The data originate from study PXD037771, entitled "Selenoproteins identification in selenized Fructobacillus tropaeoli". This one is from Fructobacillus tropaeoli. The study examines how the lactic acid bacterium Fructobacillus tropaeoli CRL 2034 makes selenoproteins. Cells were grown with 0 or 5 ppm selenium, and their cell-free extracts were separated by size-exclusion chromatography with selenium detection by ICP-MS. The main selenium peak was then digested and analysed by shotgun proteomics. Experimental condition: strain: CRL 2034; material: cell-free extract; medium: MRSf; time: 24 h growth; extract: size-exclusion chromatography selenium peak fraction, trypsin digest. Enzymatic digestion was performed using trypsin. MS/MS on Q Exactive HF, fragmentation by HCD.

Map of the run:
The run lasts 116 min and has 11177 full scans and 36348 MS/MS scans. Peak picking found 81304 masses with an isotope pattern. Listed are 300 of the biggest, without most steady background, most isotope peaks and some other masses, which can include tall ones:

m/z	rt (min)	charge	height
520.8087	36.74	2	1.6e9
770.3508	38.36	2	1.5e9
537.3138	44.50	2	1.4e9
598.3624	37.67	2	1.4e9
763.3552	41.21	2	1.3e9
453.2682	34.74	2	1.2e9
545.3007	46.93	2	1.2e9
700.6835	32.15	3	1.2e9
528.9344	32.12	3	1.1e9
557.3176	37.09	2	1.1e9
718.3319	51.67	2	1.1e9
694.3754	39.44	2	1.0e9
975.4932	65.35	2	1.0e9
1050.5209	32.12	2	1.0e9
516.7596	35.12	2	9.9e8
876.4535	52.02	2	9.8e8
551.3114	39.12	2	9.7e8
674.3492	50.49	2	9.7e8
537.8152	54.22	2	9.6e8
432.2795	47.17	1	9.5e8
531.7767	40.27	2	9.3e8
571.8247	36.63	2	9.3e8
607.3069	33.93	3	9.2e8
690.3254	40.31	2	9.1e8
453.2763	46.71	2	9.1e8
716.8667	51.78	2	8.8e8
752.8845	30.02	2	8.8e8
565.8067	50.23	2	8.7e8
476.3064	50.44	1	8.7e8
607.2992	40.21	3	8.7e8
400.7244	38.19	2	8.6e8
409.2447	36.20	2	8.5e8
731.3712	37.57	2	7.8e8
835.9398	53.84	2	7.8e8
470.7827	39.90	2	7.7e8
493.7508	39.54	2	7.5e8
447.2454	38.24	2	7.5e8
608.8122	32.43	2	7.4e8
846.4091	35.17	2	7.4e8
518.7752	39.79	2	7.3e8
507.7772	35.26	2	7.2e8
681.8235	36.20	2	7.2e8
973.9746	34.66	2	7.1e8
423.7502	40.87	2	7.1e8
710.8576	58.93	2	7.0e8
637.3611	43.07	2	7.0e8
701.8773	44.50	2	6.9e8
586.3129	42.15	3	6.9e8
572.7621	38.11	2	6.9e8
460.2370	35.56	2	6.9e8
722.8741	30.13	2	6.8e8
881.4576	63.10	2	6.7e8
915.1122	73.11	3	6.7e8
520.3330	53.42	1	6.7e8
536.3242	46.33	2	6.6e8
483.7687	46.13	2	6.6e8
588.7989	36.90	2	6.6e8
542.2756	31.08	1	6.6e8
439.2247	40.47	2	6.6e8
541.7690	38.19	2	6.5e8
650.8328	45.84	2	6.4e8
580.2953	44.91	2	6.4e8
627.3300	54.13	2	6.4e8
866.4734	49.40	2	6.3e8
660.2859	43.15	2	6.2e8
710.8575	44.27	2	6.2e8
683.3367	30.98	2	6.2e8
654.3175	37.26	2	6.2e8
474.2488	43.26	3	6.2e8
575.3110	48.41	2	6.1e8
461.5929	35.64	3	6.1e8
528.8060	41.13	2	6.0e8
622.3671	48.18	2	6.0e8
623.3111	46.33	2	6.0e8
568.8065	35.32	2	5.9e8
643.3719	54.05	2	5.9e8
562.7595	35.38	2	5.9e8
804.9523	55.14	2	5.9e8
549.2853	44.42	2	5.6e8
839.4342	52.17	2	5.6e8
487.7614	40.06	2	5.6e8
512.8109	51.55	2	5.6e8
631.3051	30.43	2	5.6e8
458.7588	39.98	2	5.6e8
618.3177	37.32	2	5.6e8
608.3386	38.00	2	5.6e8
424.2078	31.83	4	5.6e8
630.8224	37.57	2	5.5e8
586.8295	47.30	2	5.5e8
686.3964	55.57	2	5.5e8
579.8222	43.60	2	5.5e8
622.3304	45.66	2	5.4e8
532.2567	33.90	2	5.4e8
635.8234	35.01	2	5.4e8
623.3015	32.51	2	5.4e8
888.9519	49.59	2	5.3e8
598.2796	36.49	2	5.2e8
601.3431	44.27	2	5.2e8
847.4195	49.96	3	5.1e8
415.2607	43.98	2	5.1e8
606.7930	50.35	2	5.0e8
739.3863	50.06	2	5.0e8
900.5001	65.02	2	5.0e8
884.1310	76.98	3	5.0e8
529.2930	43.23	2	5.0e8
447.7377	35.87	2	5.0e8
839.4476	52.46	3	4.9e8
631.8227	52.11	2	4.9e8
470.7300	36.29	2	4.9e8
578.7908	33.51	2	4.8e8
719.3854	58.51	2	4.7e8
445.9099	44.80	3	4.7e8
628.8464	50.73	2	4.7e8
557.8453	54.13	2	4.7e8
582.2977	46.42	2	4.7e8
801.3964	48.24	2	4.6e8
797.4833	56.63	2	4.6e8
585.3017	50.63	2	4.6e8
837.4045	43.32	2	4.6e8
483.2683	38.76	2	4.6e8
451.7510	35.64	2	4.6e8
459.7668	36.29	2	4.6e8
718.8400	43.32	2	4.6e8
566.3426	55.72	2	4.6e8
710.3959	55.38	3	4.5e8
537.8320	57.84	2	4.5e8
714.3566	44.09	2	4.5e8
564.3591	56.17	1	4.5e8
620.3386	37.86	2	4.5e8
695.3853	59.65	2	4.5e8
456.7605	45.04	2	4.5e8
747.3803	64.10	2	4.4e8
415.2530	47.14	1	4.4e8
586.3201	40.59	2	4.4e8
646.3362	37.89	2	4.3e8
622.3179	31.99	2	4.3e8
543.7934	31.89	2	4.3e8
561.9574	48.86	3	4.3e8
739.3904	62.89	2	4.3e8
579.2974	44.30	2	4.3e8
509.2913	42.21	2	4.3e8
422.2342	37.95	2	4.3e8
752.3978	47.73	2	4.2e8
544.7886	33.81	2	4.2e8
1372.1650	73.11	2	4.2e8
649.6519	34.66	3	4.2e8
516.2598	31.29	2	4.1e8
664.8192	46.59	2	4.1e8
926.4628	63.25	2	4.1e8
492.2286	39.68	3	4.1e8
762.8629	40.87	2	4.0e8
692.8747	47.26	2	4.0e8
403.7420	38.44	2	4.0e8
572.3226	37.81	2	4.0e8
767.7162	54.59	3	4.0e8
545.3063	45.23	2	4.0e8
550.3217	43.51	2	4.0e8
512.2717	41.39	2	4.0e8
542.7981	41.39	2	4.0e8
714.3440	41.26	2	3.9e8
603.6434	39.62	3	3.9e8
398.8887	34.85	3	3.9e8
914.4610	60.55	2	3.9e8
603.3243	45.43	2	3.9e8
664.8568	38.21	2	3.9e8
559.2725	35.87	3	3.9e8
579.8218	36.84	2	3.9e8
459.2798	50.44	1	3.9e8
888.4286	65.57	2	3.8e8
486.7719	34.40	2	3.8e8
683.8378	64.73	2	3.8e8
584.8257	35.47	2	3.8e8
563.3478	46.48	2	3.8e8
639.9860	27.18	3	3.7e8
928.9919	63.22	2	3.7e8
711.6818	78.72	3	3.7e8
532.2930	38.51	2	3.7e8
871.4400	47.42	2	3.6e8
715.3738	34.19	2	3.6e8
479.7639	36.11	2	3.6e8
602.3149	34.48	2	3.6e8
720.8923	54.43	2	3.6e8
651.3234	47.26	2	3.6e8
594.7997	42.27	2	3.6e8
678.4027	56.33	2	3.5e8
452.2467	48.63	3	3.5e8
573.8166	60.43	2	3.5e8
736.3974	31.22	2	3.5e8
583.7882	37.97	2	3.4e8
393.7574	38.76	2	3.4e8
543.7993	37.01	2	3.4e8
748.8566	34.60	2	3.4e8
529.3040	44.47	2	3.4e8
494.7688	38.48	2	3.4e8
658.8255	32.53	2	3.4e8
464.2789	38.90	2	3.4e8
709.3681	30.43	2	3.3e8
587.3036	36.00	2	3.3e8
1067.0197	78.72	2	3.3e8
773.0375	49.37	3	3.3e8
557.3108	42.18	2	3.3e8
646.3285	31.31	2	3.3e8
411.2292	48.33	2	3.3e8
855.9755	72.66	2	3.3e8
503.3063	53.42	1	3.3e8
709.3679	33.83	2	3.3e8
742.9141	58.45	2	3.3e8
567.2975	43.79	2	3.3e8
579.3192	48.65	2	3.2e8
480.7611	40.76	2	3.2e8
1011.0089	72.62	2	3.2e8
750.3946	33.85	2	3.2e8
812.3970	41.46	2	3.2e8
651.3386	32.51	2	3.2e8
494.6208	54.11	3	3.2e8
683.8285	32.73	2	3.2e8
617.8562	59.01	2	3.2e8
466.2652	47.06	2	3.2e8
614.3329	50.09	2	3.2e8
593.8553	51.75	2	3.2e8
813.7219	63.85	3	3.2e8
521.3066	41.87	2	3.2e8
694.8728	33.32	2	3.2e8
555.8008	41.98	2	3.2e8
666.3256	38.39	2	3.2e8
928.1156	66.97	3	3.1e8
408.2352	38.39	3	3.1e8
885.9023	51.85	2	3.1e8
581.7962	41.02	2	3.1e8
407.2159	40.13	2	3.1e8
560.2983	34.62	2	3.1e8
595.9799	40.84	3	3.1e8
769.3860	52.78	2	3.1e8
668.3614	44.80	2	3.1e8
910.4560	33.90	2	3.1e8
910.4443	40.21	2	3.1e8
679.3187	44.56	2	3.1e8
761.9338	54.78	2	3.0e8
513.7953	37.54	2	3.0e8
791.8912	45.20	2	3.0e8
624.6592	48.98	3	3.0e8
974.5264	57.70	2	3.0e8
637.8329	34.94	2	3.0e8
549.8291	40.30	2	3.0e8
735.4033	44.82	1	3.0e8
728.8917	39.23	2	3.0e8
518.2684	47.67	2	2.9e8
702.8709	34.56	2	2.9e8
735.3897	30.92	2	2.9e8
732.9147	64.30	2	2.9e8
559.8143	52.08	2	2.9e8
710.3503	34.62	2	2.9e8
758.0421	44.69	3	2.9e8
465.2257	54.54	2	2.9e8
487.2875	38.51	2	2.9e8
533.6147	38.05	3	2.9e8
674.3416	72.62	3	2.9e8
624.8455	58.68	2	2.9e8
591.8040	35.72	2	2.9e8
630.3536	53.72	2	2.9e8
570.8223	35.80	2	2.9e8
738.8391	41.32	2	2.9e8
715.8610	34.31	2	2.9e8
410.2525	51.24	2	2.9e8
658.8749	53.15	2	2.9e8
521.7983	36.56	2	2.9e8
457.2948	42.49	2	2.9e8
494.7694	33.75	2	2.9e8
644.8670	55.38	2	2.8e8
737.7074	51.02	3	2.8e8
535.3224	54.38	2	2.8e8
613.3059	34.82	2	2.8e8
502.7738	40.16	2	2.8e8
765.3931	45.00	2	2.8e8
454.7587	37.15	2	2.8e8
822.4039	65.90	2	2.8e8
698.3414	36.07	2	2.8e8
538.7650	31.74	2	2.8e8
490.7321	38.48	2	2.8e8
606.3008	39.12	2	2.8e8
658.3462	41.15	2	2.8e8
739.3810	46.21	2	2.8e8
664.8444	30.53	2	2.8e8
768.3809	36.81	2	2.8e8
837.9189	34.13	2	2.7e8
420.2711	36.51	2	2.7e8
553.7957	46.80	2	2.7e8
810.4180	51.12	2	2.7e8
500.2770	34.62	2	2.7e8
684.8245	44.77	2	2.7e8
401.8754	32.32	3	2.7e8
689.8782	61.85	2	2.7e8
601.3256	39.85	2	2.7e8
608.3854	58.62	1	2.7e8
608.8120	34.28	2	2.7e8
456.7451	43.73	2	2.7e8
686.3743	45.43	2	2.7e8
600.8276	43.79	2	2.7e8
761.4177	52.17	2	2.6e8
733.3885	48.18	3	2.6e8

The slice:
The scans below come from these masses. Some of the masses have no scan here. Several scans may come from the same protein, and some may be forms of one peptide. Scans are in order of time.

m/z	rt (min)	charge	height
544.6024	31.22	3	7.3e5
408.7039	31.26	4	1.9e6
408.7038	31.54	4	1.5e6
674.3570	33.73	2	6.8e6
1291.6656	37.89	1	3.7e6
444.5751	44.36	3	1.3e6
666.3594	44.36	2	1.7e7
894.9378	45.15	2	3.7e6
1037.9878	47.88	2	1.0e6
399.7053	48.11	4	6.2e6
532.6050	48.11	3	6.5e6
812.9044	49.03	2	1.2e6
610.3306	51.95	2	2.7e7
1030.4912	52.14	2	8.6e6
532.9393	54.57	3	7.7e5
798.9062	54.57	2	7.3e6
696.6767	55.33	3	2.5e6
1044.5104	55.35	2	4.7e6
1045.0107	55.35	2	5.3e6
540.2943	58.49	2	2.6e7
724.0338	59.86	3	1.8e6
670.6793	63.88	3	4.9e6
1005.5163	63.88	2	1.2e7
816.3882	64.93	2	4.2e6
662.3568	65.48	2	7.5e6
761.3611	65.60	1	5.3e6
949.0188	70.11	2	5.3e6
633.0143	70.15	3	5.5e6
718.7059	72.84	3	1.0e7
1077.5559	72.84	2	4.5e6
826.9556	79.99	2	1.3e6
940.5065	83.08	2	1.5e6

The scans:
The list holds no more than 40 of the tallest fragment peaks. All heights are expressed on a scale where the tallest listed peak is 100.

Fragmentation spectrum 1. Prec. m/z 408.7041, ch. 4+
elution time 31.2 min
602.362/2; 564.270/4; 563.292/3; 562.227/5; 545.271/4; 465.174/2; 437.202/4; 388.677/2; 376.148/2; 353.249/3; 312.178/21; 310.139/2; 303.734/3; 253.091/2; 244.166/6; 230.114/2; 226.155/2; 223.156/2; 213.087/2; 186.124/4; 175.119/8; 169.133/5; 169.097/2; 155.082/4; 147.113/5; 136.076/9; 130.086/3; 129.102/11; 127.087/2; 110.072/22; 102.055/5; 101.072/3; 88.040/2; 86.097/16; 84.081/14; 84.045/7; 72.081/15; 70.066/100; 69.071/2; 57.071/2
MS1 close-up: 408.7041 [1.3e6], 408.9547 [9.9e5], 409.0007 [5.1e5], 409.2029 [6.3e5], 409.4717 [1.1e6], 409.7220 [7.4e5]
Match: QTYIGPVPPDHDHR, probability 99%
Protein: Phosphatidylethanolamine-binding protein (PEBP) family (PEBP) (FTRO_0080480, A0A3F3H4S0)
Fragment matches:
70.066 → imm. P
72.081 → imm. V
84.045 → imm. Q-NH3
86.097 → imm. L/I
88.040 → imm. D
101.072 → a1+
110.072 → imm. H
127.087 → int. GP-CO
136.076 → imm. Y
155.082 → int. GP
175.119 → y1+
213.087 → b2-NH3+
230.114 → b2+
253.091 → int. DH
310.139 → int. PPD
312.178 → y2+
376.148 → b3-NH3+
388.677 → y6++
437.202 → y7++
465.174 → int. PDHD
545.271 → b5-H2O+
562.227 → int. PPDHD
563.292 → b5+
564.270 → y4+

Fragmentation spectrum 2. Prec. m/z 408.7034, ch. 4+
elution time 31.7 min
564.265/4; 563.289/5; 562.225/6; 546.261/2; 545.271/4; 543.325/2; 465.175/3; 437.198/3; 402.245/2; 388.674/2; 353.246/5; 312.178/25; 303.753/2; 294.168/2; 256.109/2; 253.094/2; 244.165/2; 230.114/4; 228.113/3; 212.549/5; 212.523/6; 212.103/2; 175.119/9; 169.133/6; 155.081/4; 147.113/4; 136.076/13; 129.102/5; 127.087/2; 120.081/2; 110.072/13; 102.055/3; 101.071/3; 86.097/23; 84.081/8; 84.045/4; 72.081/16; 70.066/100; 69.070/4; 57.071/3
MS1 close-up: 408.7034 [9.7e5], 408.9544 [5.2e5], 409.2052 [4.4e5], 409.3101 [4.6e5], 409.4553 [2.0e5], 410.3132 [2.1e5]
Same precursor as scan 1. Shared peaks include that scan's b2+, b5+, y1+, y2+, y4+, y6++ and y7++.
Match: QTYIGPVPPDHDHR, probability 99%
Protein: Phosphatidylethanolamine-binding protein (PEBP) family (PEBP) (FTRO_0080480, A0A3F3H4S0)
Fragment matches:
70.066 → imm. P
72.081 → imm. V
84.045 → imm. Q-NH3
86.097 → imm. L/I
101.071 → a1+
110.072 → imm. H
127.087 → int. GP-CO
136.076 → imm. Y
155.081 → int. GP
175.119 → y1+
212.103 → b2-H2O+
230.114 → b2+
253.094 → int. DH
294.168 → y2-H2O+
312.178 → y2+
388.674 → y6++
437.198 → y7++
465.175 → int. PDHD
545.271 → b5-H2O+
546.261 → b5-NH3+
562.225 → int. PPDHD
563.289 → b5+
564.265 → y4+

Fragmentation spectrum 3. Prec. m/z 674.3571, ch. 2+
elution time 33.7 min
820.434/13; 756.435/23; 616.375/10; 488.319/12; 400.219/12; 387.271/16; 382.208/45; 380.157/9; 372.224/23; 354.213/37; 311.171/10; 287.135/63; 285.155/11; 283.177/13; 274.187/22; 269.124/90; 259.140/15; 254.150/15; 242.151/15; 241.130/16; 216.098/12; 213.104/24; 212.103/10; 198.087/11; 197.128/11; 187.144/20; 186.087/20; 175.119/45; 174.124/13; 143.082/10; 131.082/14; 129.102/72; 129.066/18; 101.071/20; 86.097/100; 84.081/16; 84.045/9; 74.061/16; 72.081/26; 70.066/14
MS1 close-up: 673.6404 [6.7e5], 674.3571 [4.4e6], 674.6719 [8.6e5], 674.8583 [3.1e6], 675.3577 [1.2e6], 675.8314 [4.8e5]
Match: AGGTIQGM[Oxidation]QTLVR, probability 99%
Protein: Pur operon repressor (FTRO_0030550, A0A3F3GYM1)
Fragment matches:
72.081 → imm. V
74.061 → imm. T
84.045 → imm. Q-NH3
86.097 → imm. L/I
101.071 → a2+
129.066 → b2+
175.119 → y1+
186.087 → b3+
198.087 → int. GGT-H2O
216.098 → int. GGT
242.151 → int. IQ
259.140 → a4+
269.124 → b4-H2O+
274.187 → y2+
287.135 → b4+
372.224 → a5+
382.208 → y6++
387.271 → y3+
400.219 → b5+
488.319 → y4+
616.375 → y5+
756.435 → y7-CH4SO+
820.434 → y7+

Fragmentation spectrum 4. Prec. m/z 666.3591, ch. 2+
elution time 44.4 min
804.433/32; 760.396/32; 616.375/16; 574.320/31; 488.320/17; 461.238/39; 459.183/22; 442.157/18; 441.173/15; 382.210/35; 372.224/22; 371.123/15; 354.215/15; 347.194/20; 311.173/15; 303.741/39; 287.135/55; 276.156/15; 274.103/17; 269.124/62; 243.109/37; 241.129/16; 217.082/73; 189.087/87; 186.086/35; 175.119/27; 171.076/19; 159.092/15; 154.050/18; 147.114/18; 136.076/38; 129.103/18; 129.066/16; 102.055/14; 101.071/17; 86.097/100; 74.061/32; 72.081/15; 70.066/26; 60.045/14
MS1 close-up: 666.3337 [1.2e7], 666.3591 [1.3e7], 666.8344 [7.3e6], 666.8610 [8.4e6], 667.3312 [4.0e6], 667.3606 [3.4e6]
Relative to scan 3, the neutral mass is about 16.00 Da lighter. Shared peaks include that scan's b2+, b3+, b4+, y1+, y4+ and y5+. Shifted by that mass: scan 3's y7+ to 804.433.
Match: AGGTIQGMQTLVR, probability 99%
Protein: Pur operon repressor (FTRO_0030550, A0A3F3GYM1)
Fragment matches:
72.081 → imm. V
74.061 → imm. T
86.097 → imm. L/I
101.071 → a2+
129.066 → b2+
175.119 → y1+
186.086 → b3+
269.124 → b4-H2O+
287.135 → b4+
382.210 → b5-H2O+
488.320 → y4+
616.375 → y5+
804.433 → y7+
Looks chimeric with: SEGNAIWLNAEK [z=2] - y1+ 147.114, b2+ 217.082, b3+ 274.103, y2+ 276.156, y3+ 347.194, b5+ 459.183, y4+ 461.238, y5+ 574.320, y6+ 760.396

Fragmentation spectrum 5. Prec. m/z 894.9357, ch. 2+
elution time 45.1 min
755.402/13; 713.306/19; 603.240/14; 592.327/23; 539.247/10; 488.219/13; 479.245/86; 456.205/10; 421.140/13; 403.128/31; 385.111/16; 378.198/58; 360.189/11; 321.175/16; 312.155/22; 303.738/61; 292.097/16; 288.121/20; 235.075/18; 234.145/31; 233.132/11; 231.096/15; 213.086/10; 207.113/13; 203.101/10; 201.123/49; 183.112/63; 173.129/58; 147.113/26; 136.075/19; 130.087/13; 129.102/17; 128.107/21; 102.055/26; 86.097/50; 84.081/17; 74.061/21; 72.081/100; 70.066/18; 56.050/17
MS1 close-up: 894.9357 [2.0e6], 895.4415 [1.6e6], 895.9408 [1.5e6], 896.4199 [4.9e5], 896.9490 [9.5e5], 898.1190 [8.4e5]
Match: VTEGSM[Oxidation]ISVNYLTGSSK, probability 99%
Protein: Pur operon repressor (FTRO_0030550, A0A3F3GYM1)
Fragment matches:
72.081 → imm. V
74.061 → imm. T
84.081 → imm. K-NH3
86.097 → imm. L/I
102.055 → imm. E
129.102 → y1-H2O+
130.087 → y1-NH3+
136.075 → imm. Y
147.113 → y1+
173.129 → a2+
183.112 → b2-H2O+
201.123 → b2+
203.101 → int. TE-CO
213.086 → int. TE-H2O
231.096 → int. TE
234.145 → y2+
235.075 → int. SM[Oxidation]
288.121 → int. TEG
292.097 → int. GSM[Oxidation]
312.155 → b3-H2O+
321.175 → y3+
360.189 → y4-H2O+
378.198 → y4+
421.140 → int. EGSM[Oxidation]
456.205 → b5-H2O+
479.245 → y5+
592.327 → y6+
603.240 → b6-H2O+
755.402 → y7+

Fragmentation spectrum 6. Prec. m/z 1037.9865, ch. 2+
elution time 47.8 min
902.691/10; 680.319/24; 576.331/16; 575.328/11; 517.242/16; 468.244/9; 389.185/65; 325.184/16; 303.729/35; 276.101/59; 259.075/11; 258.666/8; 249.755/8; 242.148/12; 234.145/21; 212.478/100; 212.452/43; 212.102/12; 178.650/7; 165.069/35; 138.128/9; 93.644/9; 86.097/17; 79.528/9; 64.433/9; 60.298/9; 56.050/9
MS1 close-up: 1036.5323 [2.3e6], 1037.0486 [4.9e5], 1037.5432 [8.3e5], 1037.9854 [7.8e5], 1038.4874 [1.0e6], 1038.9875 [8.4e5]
Match: M[Oxidation]QIQVTTEDGYLPDAYSK, probability 90%
Protein: Phosphatidylethanolamine-binding protein (PEBP) family (PEBP) (FTRO_0080480, A0A3F3H4S0)
Fragment matches:
86.097 → imm. L/I
212.102 → b2-CH4SO+
234.145 → y2+
259.075 → b2-NH3+
276.101 → b2+
325.184 → b3-CH4SO+
389.185 → b3+
468.244 → y4+
517.242 → b4+
680.319 → y6+

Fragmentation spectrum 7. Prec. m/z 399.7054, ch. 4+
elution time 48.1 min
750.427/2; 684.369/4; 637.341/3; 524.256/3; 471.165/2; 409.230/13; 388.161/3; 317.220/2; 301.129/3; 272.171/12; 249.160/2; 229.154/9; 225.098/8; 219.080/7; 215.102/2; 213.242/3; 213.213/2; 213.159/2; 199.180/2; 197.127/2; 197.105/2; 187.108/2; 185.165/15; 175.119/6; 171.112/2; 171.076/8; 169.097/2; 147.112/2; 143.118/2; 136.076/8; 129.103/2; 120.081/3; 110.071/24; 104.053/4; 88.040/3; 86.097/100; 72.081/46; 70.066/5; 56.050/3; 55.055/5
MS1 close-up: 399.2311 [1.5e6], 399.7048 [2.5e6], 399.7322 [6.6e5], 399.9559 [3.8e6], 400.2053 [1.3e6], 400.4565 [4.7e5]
Match: LVDMSHYLLDHPR, probability 99%
Protein: Pur operon repressor (FTRO_0030550, A0A3F3GYM1)
Fragment matches:
70.066 → imm. P
72.081 → imm. V
86.097 → imm. L/I
88.040 → imm. D
104.053 → imm. M
110.071 → imm. H
136.076 → imm. Y
175.119 → y1+
185.165 → a2+
187.108 → int. VD-CO
197.105 → int. SH-CO
213.159 → b2+
215.102 → int. VD
219.080 → int. MS
225.098 → int. SH
272.171 → y2+
301.129 → int. HY
388.161 → int. SHY
409.230 → y3+
471.165 → int. DMSH
524.256 → y4+
637.341 → y5+
750.427 → y6+

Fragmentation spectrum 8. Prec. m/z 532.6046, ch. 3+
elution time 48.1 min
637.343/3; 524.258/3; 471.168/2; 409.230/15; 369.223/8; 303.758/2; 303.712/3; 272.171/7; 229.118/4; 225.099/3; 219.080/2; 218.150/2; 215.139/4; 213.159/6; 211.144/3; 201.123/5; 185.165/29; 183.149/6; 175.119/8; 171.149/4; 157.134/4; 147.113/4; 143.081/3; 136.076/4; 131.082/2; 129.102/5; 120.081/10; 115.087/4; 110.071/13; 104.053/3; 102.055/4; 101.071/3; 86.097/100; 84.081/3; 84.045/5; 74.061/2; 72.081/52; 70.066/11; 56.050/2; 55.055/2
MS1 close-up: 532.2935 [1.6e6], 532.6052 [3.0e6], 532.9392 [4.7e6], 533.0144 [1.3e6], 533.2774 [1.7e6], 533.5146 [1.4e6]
The same neutral mass as scan 7, at another charge and at about the same time. The peaks in common include scan 7's b2+, y1+, y2+, y3+, y4+ and y5+.
Match: LVDMSHYLLDHPR, probability 99%
Protein: Pur operon repressor (FTRO_0030550, A0A3F3GYM1)
Fragment matches:
70.066 → imm. P
72.081 → imm. V
86.097 → imm. L/I
104.053 → imm. M
110.071 → imm. H
136.076 → imm. Y
175.119 → y1+
185.165 → a2+
201.123 → int. LD-CO
213.159 → b2+
219.080 → int. MS
225.099 → int. SH
229.118 → int. LD
272.171 → y2+
409.230 → y3+
471.168 → int. DMSH
524.258 → y4+
637.343 → y5+

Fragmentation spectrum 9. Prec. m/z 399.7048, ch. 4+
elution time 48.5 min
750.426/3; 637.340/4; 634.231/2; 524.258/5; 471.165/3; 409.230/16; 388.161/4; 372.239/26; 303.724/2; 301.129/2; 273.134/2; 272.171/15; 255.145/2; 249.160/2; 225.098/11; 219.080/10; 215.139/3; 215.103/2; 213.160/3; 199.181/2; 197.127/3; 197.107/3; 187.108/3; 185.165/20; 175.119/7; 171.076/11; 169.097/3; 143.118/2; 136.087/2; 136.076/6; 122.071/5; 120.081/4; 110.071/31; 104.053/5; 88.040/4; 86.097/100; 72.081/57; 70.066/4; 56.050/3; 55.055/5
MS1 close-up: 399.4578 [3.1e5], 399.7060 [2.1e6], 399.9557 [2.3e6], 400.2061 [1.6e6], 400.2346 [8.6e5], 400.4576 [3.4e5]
The same neutral mass as scan 8, at another charge and at about the same time. Recurring here: that scan's b2+, y1+, y2+, y3+, y4+ and y5+.
Match: LVDMSHYLLDHPR, probability 99%
Protein: Pur operon repressor (FTRO_0030550, A0A3F3GYM1)
Fragment matches:
70.066 → imm. P
72.081 → imm. V
86.097 → imm. L/I
88.040 → imm. D
104.053 → imm. M
110.071 → imm. H
136.076 → imm. Y
175.119 → y1+
185.165 → a2+
187.108 → int. VD-CO
213.160 → b2+
215.103 → int. VD
219.080 → int. MS
225.098 → int. SH
255.145 → y2-NH3+
272.171 → y2+
273.134 → int. HY-CO
301.129 → int. HY
388.161 → int. SHY
409.230 → y3+
471.165 → int. DMSH
524.258 → y4+
637.340 → y5+
750.426 → y6+

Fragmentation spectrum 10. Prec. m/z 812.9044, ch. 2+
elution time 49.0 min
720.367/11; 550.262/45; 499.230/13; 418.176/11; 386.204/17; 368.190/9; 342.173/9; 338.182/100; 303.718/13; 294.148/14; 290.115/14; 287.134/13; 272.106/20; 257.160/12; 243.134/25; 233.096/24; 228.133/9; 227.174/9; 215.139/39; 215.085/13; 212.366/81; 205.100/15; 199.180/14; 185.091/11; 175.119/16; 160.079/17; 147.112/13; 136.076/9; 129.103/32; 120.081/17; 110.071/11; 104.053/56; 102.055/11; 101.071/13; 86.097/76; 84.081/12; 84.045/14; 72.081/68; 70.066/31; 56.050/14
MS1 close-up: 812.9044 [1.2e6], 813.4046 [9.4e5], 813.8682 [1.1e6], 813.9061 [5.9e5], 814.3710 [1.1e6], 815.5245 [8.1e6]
Match: unknown

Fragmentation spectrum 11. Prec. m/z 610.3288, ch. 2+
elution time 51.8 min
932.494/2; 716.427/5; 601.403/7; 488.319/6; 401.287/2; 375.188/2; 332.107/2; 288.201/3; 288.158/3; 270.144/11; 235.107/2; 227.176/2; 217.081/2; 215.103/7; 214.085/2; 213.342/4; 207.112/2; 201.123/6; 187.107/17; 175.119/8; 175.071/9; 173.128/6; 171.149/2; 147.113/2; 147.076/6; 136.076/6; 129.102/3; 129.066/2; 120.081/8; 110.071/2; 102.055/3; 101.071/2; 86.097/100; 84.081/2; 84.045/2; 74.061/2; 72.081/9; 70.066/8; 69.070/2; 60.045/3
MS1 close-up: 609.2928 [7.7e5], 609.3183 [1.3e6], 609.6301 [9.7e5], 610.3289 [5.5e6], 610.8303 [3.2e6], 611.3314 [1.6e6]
Match: SSISEDLSIIR, probability 99%
Protein: Pur operon repressor (FTRO_0030550, A0A3F3GYM1)
Fragment matches:
60.045 → a1+
84.045 → imm. E-H2O
86.097 → imm. L/I
102.055 → imm. E
147.076 → a2+
173.128 → int. SI-CO
175.071 → b2+
175.119 → y1+
201.123 → int. SI
217.081 → int. SE
227.176 → int. II
270.144 → b3-H2O+
288.158 → b3+
288.201 → y2+
332.107 → int. SED
375.188 → b4+
401.287 → y3+
488.319 → y4+
601.403 → y5+
716.427 → y6+
932.494 → y8+

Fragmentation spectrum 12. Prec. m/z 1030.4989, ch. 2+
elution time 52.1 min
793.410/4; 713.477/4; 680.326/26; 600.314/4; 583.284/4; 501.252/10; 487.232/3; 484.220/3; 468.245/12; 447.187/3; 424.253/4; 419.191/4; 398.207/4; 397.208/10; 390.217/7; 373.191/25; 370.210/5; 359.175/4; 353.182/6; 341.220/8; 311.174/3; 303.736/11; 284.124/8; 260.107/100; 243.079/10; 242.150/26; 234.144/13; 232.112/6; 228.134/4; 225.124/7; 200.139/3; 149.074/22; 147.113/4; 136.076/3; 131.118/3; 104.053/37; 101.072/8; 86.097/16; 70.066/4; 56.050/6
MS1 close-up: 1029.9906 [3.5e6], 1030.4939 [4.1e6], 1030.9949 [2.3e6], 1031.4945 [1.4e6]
Match: MQIQVTTEDGYLPDAYSK with an M+1 precursor, probability 90%
Protein: Phosphatidylethanolamine-binding protein (PEBP) family (PEBP) (FTRO_0080480, A0A3F3H4S0)
Fragment matches:
70.066 → imm. P
86.097 → imm. L/I
101.072 → imm. Q
104.053 → imm. M
136.076 → imm. Y
147.113 → y1+
200.139 → int. QV-CO
228.134 → int. QV
232.112 → a2+
234.144 → y2+
242.150 → int. QI
243.079 → b2-NH3+
260.107 → b2+
284.124 → int. PDA
341.220 → int. IQV
370.210 → int. QIQ
373.191 → b3+
397.208 → y3+
447.187 → int. PDAY
468.245 → y4+
484.220 → b4-NH3+
501.252 → b4+
600.314 → b5+
680.326 → y6+
793.410 → y7+

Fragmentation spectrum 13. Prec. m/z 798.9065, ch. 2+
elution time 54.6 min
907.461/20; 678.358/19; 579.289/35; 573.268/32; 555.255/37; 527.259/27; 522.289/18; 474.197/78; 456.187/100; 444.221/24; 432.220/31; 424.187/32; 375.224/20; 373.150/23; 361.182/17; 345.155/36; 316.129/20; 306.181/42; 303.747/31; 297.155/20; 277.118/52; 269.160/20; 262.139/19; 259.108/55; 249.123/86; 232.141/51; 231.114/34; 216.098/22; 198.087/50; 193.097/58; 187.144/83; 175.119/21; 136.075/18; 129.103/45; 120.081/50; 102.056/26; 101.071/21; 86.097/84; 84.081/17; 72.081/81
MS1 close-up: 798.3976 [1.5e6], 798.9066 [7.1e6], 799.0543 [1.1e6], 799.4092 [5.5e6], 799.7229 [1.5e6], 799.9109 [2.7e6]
Match: EFGGTVVGTAVFAEGR, probability 99%
Protein: Pur operon repressor (FTRO_0030550, A0A3F3GYM1)
Fragment matches:
72.081 → imm. V
102.056 → a1+
120.081 → imm. F
175.119 → y1+
198.087 → int. GGT-H2O
216.098 → int. GGT
232.141 → y2+
249.123 → a2+
259.108 → b2-H2O+
277.118 → b2+
316.129 → b3-H2O+
361.182 → y3+
373.150 → b4-H2O+
432.220 → y4+
474.197 → b5-H2O+
573.268 → b6-H2O+
579.289 → y5+
678.358 → y6+
907.461 → y9+

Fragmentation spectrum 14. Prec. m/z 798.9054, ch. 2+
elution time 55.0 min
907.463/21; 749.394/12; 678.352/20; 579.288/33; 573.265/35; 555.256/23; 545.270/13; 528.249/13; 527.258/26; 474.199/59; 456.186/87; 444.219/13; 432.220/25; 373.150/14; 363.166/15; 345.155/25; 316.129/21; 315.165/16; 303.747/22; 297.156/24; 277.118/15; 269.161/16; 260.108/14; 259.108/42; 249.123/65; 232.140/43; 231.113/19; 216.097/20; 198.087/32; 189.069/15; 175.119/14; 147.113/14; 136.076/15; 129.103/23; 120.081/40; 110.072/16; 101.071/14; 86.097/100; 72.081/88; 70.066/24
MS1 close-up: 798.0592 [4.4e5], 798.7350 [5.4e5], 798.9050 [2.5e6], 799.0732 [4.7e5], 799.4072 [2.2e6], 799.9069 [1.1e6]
The same precursor as scan 13 and at about the same time. Shared peaks include that scan's b2+, y1+, y2+, y4+, y5+, y6+ and y9+.
Match: EFGGTVVGTAVFAEGR, probability 99%
Protein: Pur operon repressor (FTRO_0030550, A0A3F3GYM1)
Fragment matches:
72.081 → imm. V
120.081 → imm. F
175.119 → y1+
198.087 → int. GGT-H2O
216.097 → int. GGT
232.140 → y2+
249.123 → a2+
259.108 → b2-H2O+
277.118 → b2+
315.165 → int. GGTV
316.129 → b3-H2O+
363.166 → int. FGGT
373.150 → b4-H2O+
432.220 → y4+
474.199 → b5-H2O+
573.265 → b6-H2O+
579.288 → y5+
678.352 → y6+
749.394 → y7+
907.463 → y9+

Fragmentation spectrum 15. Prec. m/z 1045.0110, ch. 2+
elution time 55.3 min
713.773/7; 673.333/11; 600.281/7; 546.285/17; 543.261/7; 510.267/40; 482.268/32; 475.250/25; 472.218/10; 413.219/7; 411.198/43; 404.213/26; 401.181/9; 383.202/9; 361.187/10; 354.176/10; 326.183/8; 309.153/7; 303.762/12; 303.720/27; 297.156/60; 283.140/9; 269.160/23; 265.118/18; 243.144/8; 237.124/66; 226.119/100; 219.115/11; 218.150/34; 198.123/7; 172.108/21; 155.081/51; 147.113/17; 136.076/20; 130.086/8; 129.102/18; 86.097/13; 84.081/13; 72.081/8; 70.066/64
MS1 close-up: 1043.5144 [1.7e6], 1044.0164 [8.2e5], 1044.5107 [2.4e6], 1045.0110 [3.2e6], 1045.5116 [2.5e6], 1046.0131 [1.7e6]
Match: TYPGAAGGVYYTPLMAAGEAK with an M+1 precursor, probability 90%
Protein: Pur operon repressor (FTRO_0030550, A0A3F3GYM1)
Fragment matches:
70.066 → imm. P
72.081 → imm. V
84.081 → imm. K-NH3
86.097 → imm. L/I
129.102 → y1-H2O+
130.086 → y1-NH3+
136.076 → imm. Y
147.113 → y1+
218.150 → y2+
226.119 → int. PGA
237.124 → a2+
265.118 → b2+
297.156 → int. PGAA
354.176 → int. PGAAG
401.181 → b4-H2O+
404.213 → y4+
411.198 → int. PGAAGG
413.219 → int. PLMA
472.218 → b5-H2O+
475.250 → y5+
546.285 → y6+
600.281 → b7-H2O+

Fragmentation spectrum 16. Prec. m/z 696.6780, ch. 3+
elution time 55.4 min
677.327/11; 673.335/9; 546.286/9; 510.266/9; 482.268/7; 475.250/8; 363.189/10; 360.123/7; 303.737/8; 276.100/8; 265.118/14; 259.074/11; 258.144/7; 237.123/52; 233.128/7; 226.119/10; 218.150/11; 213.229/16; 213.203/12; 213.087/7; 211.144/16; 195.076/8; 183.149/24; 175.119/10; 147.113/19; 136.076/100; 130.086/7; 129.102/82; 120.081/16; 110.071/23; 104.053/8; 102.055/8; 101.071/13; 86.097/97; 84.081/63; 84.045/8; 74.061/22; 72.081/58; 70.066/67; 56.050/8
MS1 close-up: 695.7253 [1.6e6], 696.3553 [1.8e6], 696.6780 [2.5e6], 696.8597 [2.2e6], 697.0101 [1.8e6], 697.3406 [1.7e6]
Match: TYPGAAGGVYYTPLMAAGEAK, probability 90%
Protein: Pur operon repressor (FTRO_0030550, A0A3F3GYM1)
Fragment matches:
70.066 → imm. P
72.081 → imm. V
74.061 → y1++
84.045 → imm. E-H2O
84.081 → imm. K-NH3
86.097 → imm. L/I
102.055 → imm. E
104.053 → imm. M
129.102 → y1-H2O+
130.086 → y1-NH3+
136.076 → imm. Y
147.113 → y1+
183.149 → int. PL-CO
211.144 → int. PL
218.150 → y2+
226.119 → int. PGA
237.123 → a2+
265.118 → b2+
475.250 → y5+
546.286 → y6+
677.327 → y7+

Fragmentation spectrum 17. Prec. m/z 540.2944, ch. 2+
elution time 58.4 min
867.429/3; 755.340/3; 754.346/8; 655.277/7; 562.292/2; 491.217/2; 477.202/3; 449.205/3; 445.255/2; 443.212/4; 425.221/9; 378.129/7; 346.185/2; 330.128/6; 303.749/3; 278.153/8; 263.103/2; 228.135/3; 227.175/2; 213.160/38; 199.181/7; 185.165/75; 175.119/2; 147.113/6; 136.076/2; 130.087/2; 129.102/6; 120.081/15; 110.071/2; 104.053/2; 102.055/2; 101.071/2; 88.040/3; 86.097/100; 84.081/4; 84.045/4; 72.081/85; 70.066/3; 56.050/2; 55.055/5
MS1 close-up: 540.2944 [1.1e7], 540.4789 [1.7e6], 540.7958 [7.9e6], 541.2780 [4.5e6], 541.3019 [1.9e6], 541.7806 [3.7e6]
Match: VLIVDDFMK, probability 99%
Protein: Pur operon repressor (FTRO_0030550, A0A3F3GYM1)
Fragment matches:
72.081 → imm. V
84.081 → imm. K-NH3
86.097 → imm. L/I
88.040 → imm. D
104.053 → imm. M
120.081 → imm. F
129.102 → y1-H2O+
130.087 → y1-NH3+
147.113 → y1+
185.165 → a2+
199.181 → int. LI-CO
213.160 → b2+
227.175 → int. LI
263.103 → int. DF
278.153 → y2+
330.128 → int. VDD
378.129 → int. DDF
425.221 → y3+
443.212 → int. IVDD
477.202 → int. VDDF
655.277 → y5+
754.346 → y6+
867.429 → y7+

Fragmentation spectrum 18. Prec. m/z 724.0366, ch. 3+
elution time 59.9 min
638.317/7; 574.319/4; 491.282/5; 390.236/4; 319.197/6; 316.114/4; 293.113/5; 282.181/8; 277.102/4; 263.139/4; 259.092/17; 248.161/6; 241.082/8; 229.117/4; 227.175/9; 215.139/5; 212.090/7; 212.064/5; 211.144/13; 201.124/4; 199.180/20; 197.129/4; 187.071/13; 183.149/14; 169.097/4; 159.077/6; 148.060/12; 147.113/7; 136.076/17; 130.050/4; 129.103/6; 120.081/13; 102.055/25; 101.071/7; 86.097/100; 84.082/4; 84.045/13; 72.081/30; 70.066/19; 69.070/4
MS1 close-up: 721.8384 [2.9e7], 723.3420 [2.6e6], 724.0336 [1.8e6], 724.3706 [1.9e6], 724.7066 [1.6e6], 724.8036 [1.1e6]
Match: LITTQYVGEEIDAVM[Oxidation]TAATK, probability 90%
Protein: Pur operon repressor (FTRO_0030550, A0A3F3GYM1)
Fragment matches:
72.081 → imm. V
84.045 → imm. E-H2O
84.082 → imm. K-NH3
86.097 → imm. L/I
101.071 → imm. Q
102.055 → imm. E
129.103 → y1-H2O+
136.076 → imm. Y
147.113 → y1+
159.077 → int. GE-CO
187.071 → int. GE
197.129 → int. IT-H2O
199.180 → a2+
201.124 → int. ID-CO
215.139 → int. IT
227.175 → b2+
229.117 → int. ID
241.082 → int. EE-H2O
248.161 → y2+
259.092 → int. EE
263.139 → int. YV
316.114 → int. GEE
319.197 → y3+
390.236 → y4+
491.282 → y5+
574.319 → y6-CH4SO+
638.317 → y6+

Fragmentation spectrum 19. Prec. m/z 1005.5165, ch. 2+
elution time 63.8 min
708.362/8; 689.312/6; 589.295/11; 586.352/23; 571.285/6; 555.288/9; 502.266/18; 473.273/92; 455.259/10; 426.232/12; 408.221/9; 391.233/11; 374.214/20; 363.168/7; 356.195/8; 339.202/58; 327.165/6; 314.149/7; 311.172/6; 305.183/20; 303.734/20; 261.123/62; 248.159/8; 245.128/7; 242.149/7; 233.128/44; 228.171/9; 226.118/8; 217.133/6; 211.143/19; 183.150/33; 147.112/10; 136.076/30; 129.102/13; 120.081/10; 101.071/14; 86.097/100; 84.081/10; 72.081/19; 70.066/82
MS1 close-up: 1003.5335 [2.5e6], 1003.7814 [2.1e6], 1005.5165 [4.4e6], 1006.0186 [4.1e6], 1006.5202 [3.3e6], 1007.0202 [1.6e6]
Match: YPIQSFPFEVTDLPAGTK, probability 99%
Protein: Phosphatidylethanolamine-binding protein (PEBP) family (PEBP) (FTRO_0080480, A0A3F3H4S0)
Fragment matches:
70.066 → imm. P
72.081 → imm. V
84.081 → imm. K-NH3
86.097 → imm. L/I
101.071 → imm. Q
120.081 → imm. F
129.102 → y1-H2O+
136.076 → imm. Y
147.112 → y1+
183.150 → int. PI-CO
211.143 → int. PI
217.133 → int. FP-CO
226.118 → int. PAG
233.128 → a2+
242.149 → int. IQ
245.128 → int. FP
248.159 → y2+
261.123 → b2+
305.183 → y3+
327.165 → int. PAGT
339.202 → int. PIQ
356.195 → b3-H2O+
363.168 → int. QSF
374.214 → b3+
426.232 → int. PIQS
455.259 → y5-H2O+
473.273 → y5+
502.266 → b4+
571.285 → b5-H2O+
586.352 → y6+
589.295 → b5+
689.312 → int. PFEVTD

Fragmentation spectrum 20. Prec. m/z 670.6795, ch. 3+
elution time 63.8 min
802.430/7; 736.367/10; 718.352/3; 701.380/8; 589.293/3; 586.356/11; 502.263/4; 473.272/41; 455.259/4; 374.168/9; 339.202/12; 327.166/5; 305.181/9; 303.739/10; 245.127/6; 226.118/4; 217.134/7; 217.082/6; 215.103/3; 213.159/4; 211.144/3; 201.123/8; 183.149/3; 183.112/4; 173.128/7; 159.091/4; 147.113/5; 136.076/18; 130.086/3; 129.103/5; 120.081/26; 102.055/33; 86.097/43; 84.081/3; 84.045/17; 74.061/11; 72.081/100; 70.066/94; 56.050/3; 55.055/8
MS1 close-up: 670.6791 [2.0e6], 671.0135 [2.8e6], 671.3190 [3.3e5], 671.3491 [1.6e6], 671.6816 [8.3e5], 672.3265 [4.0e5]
Same neutral mass as scan 19, at another charge and at about the same time. Shared peaks include scan 19's b4+, b5+, y1+, y3+, y5+ and y6+.
Match: YPIQSFPFEVTDLPAGTK, probability 99%
Protein: Phosphatidylethanolamine-binding protein (PEBP) family (PEBP) (FTRO_0080480, A0A3F3H4S0)
Fragment matches:
70.066 → imm. P
72.081 → imm. V
74.061 → y1++
84.045 → imm. E-H2O
84.081 → imm. K-NH3
86.097 → imm. L/I
102.055 → imm. E
120.081 → imm. F
129.103 → y1-H2O+
130.086 → y1-NH3+
136.076 → imm. Y
147.113 → y1+
173.128 → int. VT-CO
183.112 → int. VT-H2O
183.149 → int. PI-CO
201.123 → int. VT
211.144 → int. PI
217.082 → int. TD
217.134 → int. FP-CO
226.118 → int. PAG
245.127 → int. FP
305.181 → y3+
327.166 → int. PAGT
339.202 → int. PIQ
374.168 → int. PFE
455.259 → y5-H2O+
473.272 → y5+
502.263 → b4+
586.356 → y6+
589.293 → b5+
701.380 → y7+
718.352 → b6-H2O+
736.367 → b6+
802.430 → y8+

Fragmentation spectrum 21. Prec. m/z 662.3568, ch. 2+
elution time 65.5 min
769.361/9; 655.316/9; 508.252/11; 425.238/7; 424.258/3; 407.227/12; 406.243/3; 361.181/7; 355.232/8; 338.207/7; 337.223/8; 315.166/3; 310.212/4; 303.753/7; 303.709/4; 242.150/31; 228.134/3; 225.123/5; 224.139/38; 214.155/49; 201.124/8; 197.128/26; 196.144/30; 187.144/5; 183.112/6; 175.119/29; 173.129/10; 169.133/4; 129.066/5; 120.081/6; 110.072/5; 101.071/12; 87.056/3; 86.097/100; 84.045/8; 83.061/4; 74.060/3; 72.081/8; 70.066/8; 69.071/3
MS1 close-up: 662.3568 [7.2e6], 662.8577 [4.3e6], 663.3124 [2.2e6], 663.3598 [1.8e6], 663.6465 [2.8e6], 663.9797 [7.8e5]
Match: QLISLNFFADR, probability 99%
Protein: Pur operon repressor (FTRO_0030550, A0A3F3GYM1)
Fragment matches:
84.045 → imm. Q-NH3
86.097 → imm. L/I
87.056 → imm. N
101.071 → a1+
120.081 → imm. F
173.129 → int. IS-CO
175.119 → y1+
183.112 → int. IS-H2O
201.124 → int. IS
214.155 → a2+
224.139 → b2-H2O+
225.123 → b2-NH3+
228.134 → int. LN
242.150 → b2+
315.166 → int. SLN
337.223 → b3-H2O+
338.207 → b3-NH3+
355.232 → b3+
361.181 → y3+
424.258 → b4-H2O+
425.238 → b4-NH3+
508.252 → y4+
655.316 → y5+
769.361 → y6+

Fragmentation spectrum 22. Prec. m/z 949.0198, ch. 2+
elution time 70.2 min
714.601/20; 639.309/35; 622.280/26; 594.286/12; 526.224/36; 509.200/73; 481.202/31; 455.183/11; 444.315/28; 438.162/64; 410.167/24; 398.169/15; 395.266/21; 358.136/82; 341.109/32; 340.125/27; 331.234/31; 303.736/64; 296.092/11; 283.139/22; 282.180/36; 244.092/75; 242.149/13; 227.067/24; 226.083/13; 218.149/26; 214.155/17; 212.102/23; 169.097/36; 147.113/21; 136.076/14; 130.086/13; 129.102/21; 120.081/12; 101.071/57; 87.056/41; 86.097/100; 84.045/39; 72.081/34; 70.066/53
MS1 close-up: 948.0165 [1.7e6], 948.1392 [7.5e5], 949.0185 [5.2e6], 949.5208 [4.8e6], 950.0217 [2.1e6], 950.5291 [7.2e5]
Match: QDNPAIILADTSVDILAK, probability 99%
Protein: Phosphatidylethanolamine-binding protein (PEBP) family (PEBP) (FTRO_0080480, A0A3F3H4S0)
Fragment matches:
70.066 → imm. P
72.081 → imm. V
84.045 → imm. Q-NH3
86.097 → imm. L/I
87.056 → imm. N
101.071 → a1+
129.102 → y1-H2O+
130.086 → y1-NH3+
147.113 → y1+
169.097 → int. PA
212.102 → int. NP
218.149 → y2+
226.083 → b2-H2O+
227.067 → b2-NH3+
244.092 → b2+
282.180 → int. PAI
283.139 → int. NPA
331.234 → y3+
340.125 → b3-H2O+
341.109 → b3-NH3+
358.136 → b3+
395.266 → int. PAII
398.169 → int. DNPA
438.162 → b4-NH3+
444.315 → y4+
455.183 → b4+
509.200 → b5-NH3+
526.224 → b5+
622.280 → b6-NH3+
639.309 → b6+

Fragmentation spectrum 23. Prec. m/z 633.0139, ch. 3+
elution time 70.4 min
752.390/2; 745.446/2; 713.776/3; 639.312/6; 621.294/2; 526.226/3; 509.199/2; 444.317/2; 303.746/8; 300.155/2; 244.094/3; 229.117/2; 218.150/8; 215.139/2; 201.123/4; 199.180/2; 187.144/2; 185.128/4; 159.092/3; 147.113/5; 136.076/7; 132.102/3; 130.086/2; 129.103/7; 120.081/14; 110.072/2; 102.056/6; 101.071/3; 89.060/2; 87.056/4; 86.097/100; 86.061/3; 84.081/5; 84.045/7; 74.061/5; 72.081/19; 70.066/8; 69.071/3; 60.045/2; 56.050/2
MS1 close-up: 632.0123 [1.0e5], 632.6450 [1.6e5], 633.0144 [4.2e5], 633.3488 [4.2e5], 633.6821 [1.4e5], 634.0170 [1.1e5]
The same neutral mass as scan 22, in a different charge state and at about the same time. The peaks in common include that scan's b2+, b5+, b6+, y1+, y2+ and y4+.
Match: QDNPAIILADTSVDILAK, probability 90%
Protein: Phosphatidylethanolamine-binding protein (PEBP) family (PEBP) (FTRO_0080480, A0A3F3H4S0)
Fragment matches:
60.045 → imm. S
70.066 → imm. P
72.081 → imm. V
74.061 → y1++
84.045 → imm. Q-NH3
84.081 → imm. K-NH3
86.097 → imm. L/I
87.056 → imm. N
101.071 → a1+
129.103 → y1-H2O+
130.086 → y1-NH3+
147.113 → y1+
185.128 → int. AI
201.123 → y2-NH3+
218.150 → y2+
229.117 → int. DI
244.094 → b2+
300.155 → int. LAD
444.317 → y4+
509.199 → b5-NH3+
526.226 → b5+
621.294 → b6-H2O+
639.312 → b6+
745.446 → y7+
752.390 → b7+

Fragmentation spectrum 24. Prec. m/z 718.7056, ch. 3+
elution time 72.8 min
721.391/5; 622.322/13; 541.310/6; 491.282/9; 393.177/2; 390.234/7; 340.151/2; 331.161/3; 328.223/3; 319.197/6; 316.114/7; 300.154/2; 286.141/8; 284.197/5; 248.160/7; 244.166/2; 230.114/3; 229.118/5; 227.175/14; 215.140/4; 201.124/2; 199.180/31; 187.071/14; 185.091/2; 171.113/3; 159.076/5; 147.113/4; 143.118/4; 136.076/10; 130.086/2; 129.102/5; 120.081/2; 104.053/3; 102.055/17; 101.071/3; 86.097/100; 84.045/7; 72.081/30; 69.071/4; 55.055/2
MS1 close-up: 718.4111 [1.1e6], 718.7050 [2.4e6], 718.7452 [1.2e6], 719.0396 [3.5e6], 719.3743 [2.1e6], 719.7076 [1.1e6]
Compared with scan 18, this peptide measures about 15.99 Da lighter. Shared peaks include scan 18's b2+, y1+, y2+, y3+, y4+ and y5+. Moved by the same mass: scan 18's y6+ to 622.322.
Match: LITTQYVGEEIDAVMTAATK, probability 90%
Protein: Pur operon repressor (FTRO_0030550, A0A3F3GYM1)
Fragment matches:
72.081 → imm. V
84.045 → imm. E-H2O
86.097 → imm. L/I
101.071 → imm. Q
102.055 → imm. E
104.053 → imm. M
129.102 → y1-H2O+
130.086 → y1-NH3+
136.076 → imm. Y
143.118 → int. AV-CO
147.113 → y1+
159.076 → int. GE-CO
171.113 → int. AV
187.071 → int. GE
199.180 → a2+
201.124 → int. ID-CO
215.140 → int. IT
227.175 → b2+
229.118 → int. ID
230.114 → int. TQ
248.160 → y2+
286.141 → int. VGE
300.154 → int. IDA
316.114 → int. GEE
319.197 → y3+
328.223 → b3+
331.161 → int. TTQ
390.234 → y4+
393.177 → int. TQY
491.282 → y5+
622.322 → y6+
721.391 → y7+

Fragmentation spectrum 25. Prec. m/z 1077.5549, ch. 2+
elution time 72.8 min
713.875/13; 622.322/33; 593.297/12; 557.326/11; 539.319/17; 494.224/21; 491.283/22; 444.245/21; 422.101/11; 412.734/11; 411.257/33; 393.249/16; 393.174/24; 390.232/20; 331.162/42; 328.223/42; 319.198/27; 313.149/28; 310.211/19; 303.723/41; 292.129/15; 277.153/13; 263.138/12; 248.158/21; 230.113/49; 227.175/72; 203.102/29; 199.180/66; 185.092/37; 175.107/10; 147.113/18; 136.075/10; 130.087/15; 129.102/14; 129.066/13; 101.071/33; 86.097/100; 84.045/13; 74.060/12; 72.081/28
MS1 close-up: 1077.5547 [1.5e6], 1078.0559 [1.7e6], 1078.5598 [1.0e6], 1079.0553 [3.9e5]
The same neutral mass as scan 24, at another charge and at about the same time. Recurring here: scan 24's b2+, b3+, y1+, y2+, y3+, y4+, y5+ and y6+.
Match: LITTQYVGEEIDAVMTAATK, probability 90%
Protein: Pur operon repressor (FTRO_0030550, A0A3F3GYM1)
Fragment matches:
72.081 → imm. V
74.060 → imm. T
84.045 → imm. E-H2O
86.097 → imm. L/I
101.071 → imm. Q
129.102 → y1-H2O+
130.087 → y1-NH3+
136.075 → imm. Y
147.113 → y1+
175.107 → int. TT-CO
185.092 → int. TT-H2O
199.180 → a2+
203.102 → int. TT
227.175 → b2+
230.113 → int. TQ
248.158 → y2+
263.138 → int. YV
292.129 → int. QY
310.211 → b3-H2O+
313.149 → int. TTQ-H2O
319.198 → y3+
328.223 → b3+
331.162 → int. TTQ
390.232 → y4+
393.174 → int. TQY
411.257 → b4-H2O+
444.245 → int. ITTQ
491.283 → y5+
494.224 → int. TTQY
539.319 → b5-H2O+
557.326 → b5+
622.322 → y6+

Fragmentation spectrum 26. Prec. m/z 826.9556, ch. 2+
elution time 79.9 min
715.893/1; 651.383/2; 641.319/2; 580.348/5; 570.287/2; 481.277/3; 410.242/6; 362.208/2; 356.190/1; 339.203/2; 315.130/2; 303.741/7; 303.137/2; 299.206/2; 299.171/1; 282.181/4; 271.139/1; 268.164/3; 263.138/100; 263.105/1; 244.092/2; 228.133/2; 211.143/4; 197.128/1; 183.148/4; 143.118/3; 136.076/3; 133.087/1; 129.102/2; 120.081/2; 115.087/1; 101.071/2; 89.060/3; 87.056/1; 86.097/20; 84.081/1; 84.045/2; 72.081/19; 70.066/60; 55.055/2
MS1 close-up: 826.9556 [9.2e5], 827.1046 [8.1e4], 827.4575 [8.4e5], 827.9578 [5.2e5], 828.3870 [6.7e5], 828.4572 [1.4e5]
Match: GIPLAQAVADQLNVPF, probability 40% or anything else, probability 60%
Protein: Pur operon repressor (FTRO_0030550, A0A3F3GYM1), if the peptide is right
Fragment matches:
70.066 → imm. P
72.081 → imm. V
84.045 → imm. Q-NH3
86.097 → imm. L/I
87.056 → imm. N
101.071 → imm. Q
120.081 → imm. F
143.118 → a2+
183.148 → int. IP-CO
197.128 → int. VP
211.143 → int. IP
228.133 → int. LN
244.092 → int. DQ
263.138 → y2+
268.164 → b3+
271.139 → int. AQA
282.181 → int. PLA
299.171 → int. QAV
315.130 → int. ADQ
362.208 → y3+
410.242 → int. PLAQ
481.277 → int. PLAQA
580.348 → b6+
651.383 → b7+

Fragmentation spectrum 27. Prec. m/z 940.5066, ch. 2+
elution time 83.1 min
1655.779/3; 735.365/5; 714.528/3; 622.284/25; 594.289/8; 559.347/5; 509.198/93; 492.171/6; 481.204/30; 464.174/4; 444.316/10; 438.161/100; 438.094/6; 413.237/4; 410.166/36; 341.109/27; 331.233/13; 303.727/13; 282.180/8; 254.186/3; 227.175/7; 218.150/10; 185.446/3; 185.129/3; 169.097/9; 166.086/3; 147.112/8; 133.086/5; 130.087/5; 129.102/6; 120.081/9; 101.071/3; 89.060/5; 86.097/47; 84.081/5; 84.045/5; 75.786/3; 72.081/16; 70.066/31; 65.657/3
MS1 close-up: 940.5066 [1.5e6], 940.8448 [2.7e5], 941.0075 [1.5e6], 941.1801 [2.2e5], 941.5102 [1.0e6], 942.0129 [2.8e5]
Relative to scan 23, the neutral mass is about 17.02 Da lighter. Shared peaks include scan 23's y1+, y2+ and y4+. Moved by the same mass: scan 23's b5+ to 509.198, b6+ to 622.284, b7+ to 735.365.
Match: [Gln->pyro-Glu]-QDNPAIILADTSVDILAK, probability 99%
Protein: Phosphatidylethanolamine-binding protein (PEBP) family (PEBP) (FTRO_0080480, A0A3F3H4S0)
Fragment matches:
70.066 → imm. P
72.081 → imm. V
84.045 → a1+
84.081 → imm. K-NH3
86.097 → imm. L/I
101.071 → imm. Q
129.102 → y1-H2O+
130.087 → y1-NH3+
147.112 → y1+
169.097 → int. PA
185.129 → int. AI
218.150 → y2+
227.175 → int. II
282.180 → int. PAI
331.233 → y3+
341.109 → b3+
410.166 → a4+
413.237 → int. ILAD
438.161 → b4+
444.316 → y4+
481.204 → a5+
492.171 → b5-NH3+
509.198 → b5+
559.347 → y5+
594.289 → a6+
622.284 → b6+
735.365 → b7+

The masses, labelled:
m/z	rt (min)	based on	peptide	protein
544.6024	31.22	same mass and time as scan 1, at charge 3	QTYIGPVPPDHDHR	Phosphatidylethanolamine-binding protein (PEBP) family (PEBP) (A0A3F3H4S0)
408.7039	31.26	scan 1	QTYIGPVPPDHDHR	Phosphatidylethanolamine-binding protein (PEBP) family (PEBP) (A0A3F3H4S0)
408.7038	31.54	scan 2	QTYIGPVPPDHDHR	Phosphatidylethanolamine-binding protein (PEBP) family (PEBP) (A0A3F3H4S0)
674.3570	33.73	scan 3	AGGTIQGM[Oxidation]QTLVR	Pur operon repressor (A0A3F3GYM1)
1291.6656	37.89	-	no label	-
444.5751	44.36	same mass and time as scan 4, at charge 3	AGGTIQGMQTLVR	Pur operon repressor (A0A3F3GYM1)
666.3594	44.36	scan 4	AGGTIQGMQTLVR	Pur operon repressor (A0A3F3GYM1)
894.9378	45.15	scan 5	VTEGSM[Oxidation]ISVNYLTGSSK	Pur operon repressor (A0A3F3GYM1)
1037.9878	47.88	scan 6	M[Oxidation]QIQVTTEDGYLPDAYSK	Phosphatidylethanolamine-binding protein (PEBP) family (PEBP) (A0A3F3H4S0)
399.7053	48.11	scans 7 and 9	LVDMSHYLLDHPR	Pur operon repressor (A0A3F3GYM1)
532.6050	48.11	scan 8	LVDMSHYLLDHPR	Pur operon repressor (A0A3F3GYM1)
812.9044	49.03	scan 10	no label	-
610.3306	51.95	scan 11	SSISEDLSIIR	Pur operon repressor (A0A3F3GYM1)
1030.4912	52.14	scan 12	MQIQVTTEDGYLPDAYSK with an M+1 precursor	Phosphatidylethanolamine-binding protein (PEBP) family (PEBP) (A0A3F3H4S0)
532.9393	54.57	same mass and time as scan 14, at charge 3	EFGGTVVGTAVFAEGR	Pur operon repressor (A0A3F3GYM1)
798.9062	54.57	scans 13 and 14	EFGGTVVGTAVFAEGR	Pur operon repressor (A0A3F3GYM1)
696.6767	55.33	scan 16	TYPGAAGGVYYTPLMAAGEAK	Pur operon repressor (A0A3F3GYM1)
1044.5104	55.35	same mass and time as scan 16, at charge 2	TYPGAAGGVYYTPLMAAGEAK	Pur operon repressor (A0A3F3GYM1)
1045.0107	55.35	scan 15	TYPGAAGGVYYTPLMAAGEAK with an M+1 precursor	Pur operon repressor (A0A3F3GYM1)
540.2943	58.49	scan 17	VLIVDDFMK	Pur operon repressor (A0A3F3GYM1)
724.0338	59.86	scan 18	LITTQYVGEEIDAVM[Oxidation]TAATK	Pur operon repressor (A0A3F3GYM1)
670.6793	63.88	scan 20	YPIQSFPFEVTDLPAGTK	Phosphatidylethanolamine-binding protein (PEBP) family (PEBP) (A0A3F3H4S0)
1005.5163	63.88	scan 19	YPIQSFPFEVTDLPAGTK	Phosphatidylethanolamine-binding protein (PEBP) family (PEBP) (A0A3F3H4S0)
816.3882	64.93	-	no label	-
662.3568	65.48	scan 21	QLISLNFFADR	Pur operon repressor (A0A3F3GYM1)
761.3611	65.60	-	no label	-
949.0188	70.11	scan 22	QDNPAIILADTSVDILAK	Phosphatidylethanolamine-binding protein (PEBP) family (PEBP) (A0A3F3H4S0)
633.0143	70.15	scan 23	QDNPAIILADTSVDILAK	Phosphatidylethanolamine-binding protein (PEBP) family (PEBP) (A0A3F3H4S0)
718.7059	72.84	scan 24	LITTQYVGEEIDAVMTAATK	Pur operon repressor (A0A3F3GYM1)
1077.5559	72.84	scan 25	LITTQYVGEEIDAVMTAATK	Pur operon repressor (A0A3F3GYM1)
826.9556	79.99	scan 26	GIPLAQAVADQLNVPF (only a guess)	Pur operon repressor (A0A3F3GYM1), if the peptide is right
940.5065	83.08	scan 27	[Gln->pyro-Glu]-QDNPAIILADTSVDILAK	Phosphatidylethanolamine-binding protein (PEBP) family (PEBP) (A0A3F3H4S0)

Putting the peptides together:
- Scans 1, 2, 6, 12, 19, 20, 22, 23 and 27: 4 peptides of Phosphatidylethanolamine-binding protein (PEBP) family (PEBP) (FTRO_0080480, A0A3F3H4S0). These scans cover residues 1-18, 29-46, 123-136 and 164-181 of its 182 residues.
- Scans 3, 4, 5, 7, 8, 9, 11, 13, 14, 15, 16, 17, 18, 21, 24 and 25: 9 peptides of Pur operon repressor (FTRO_0030550, A0A3F3GYM1). These scans cover residues 15-38, 44-54, 67-87, 127-146, 171-187 and 205-242 of its 283 residues. Scan 26 may belong here too.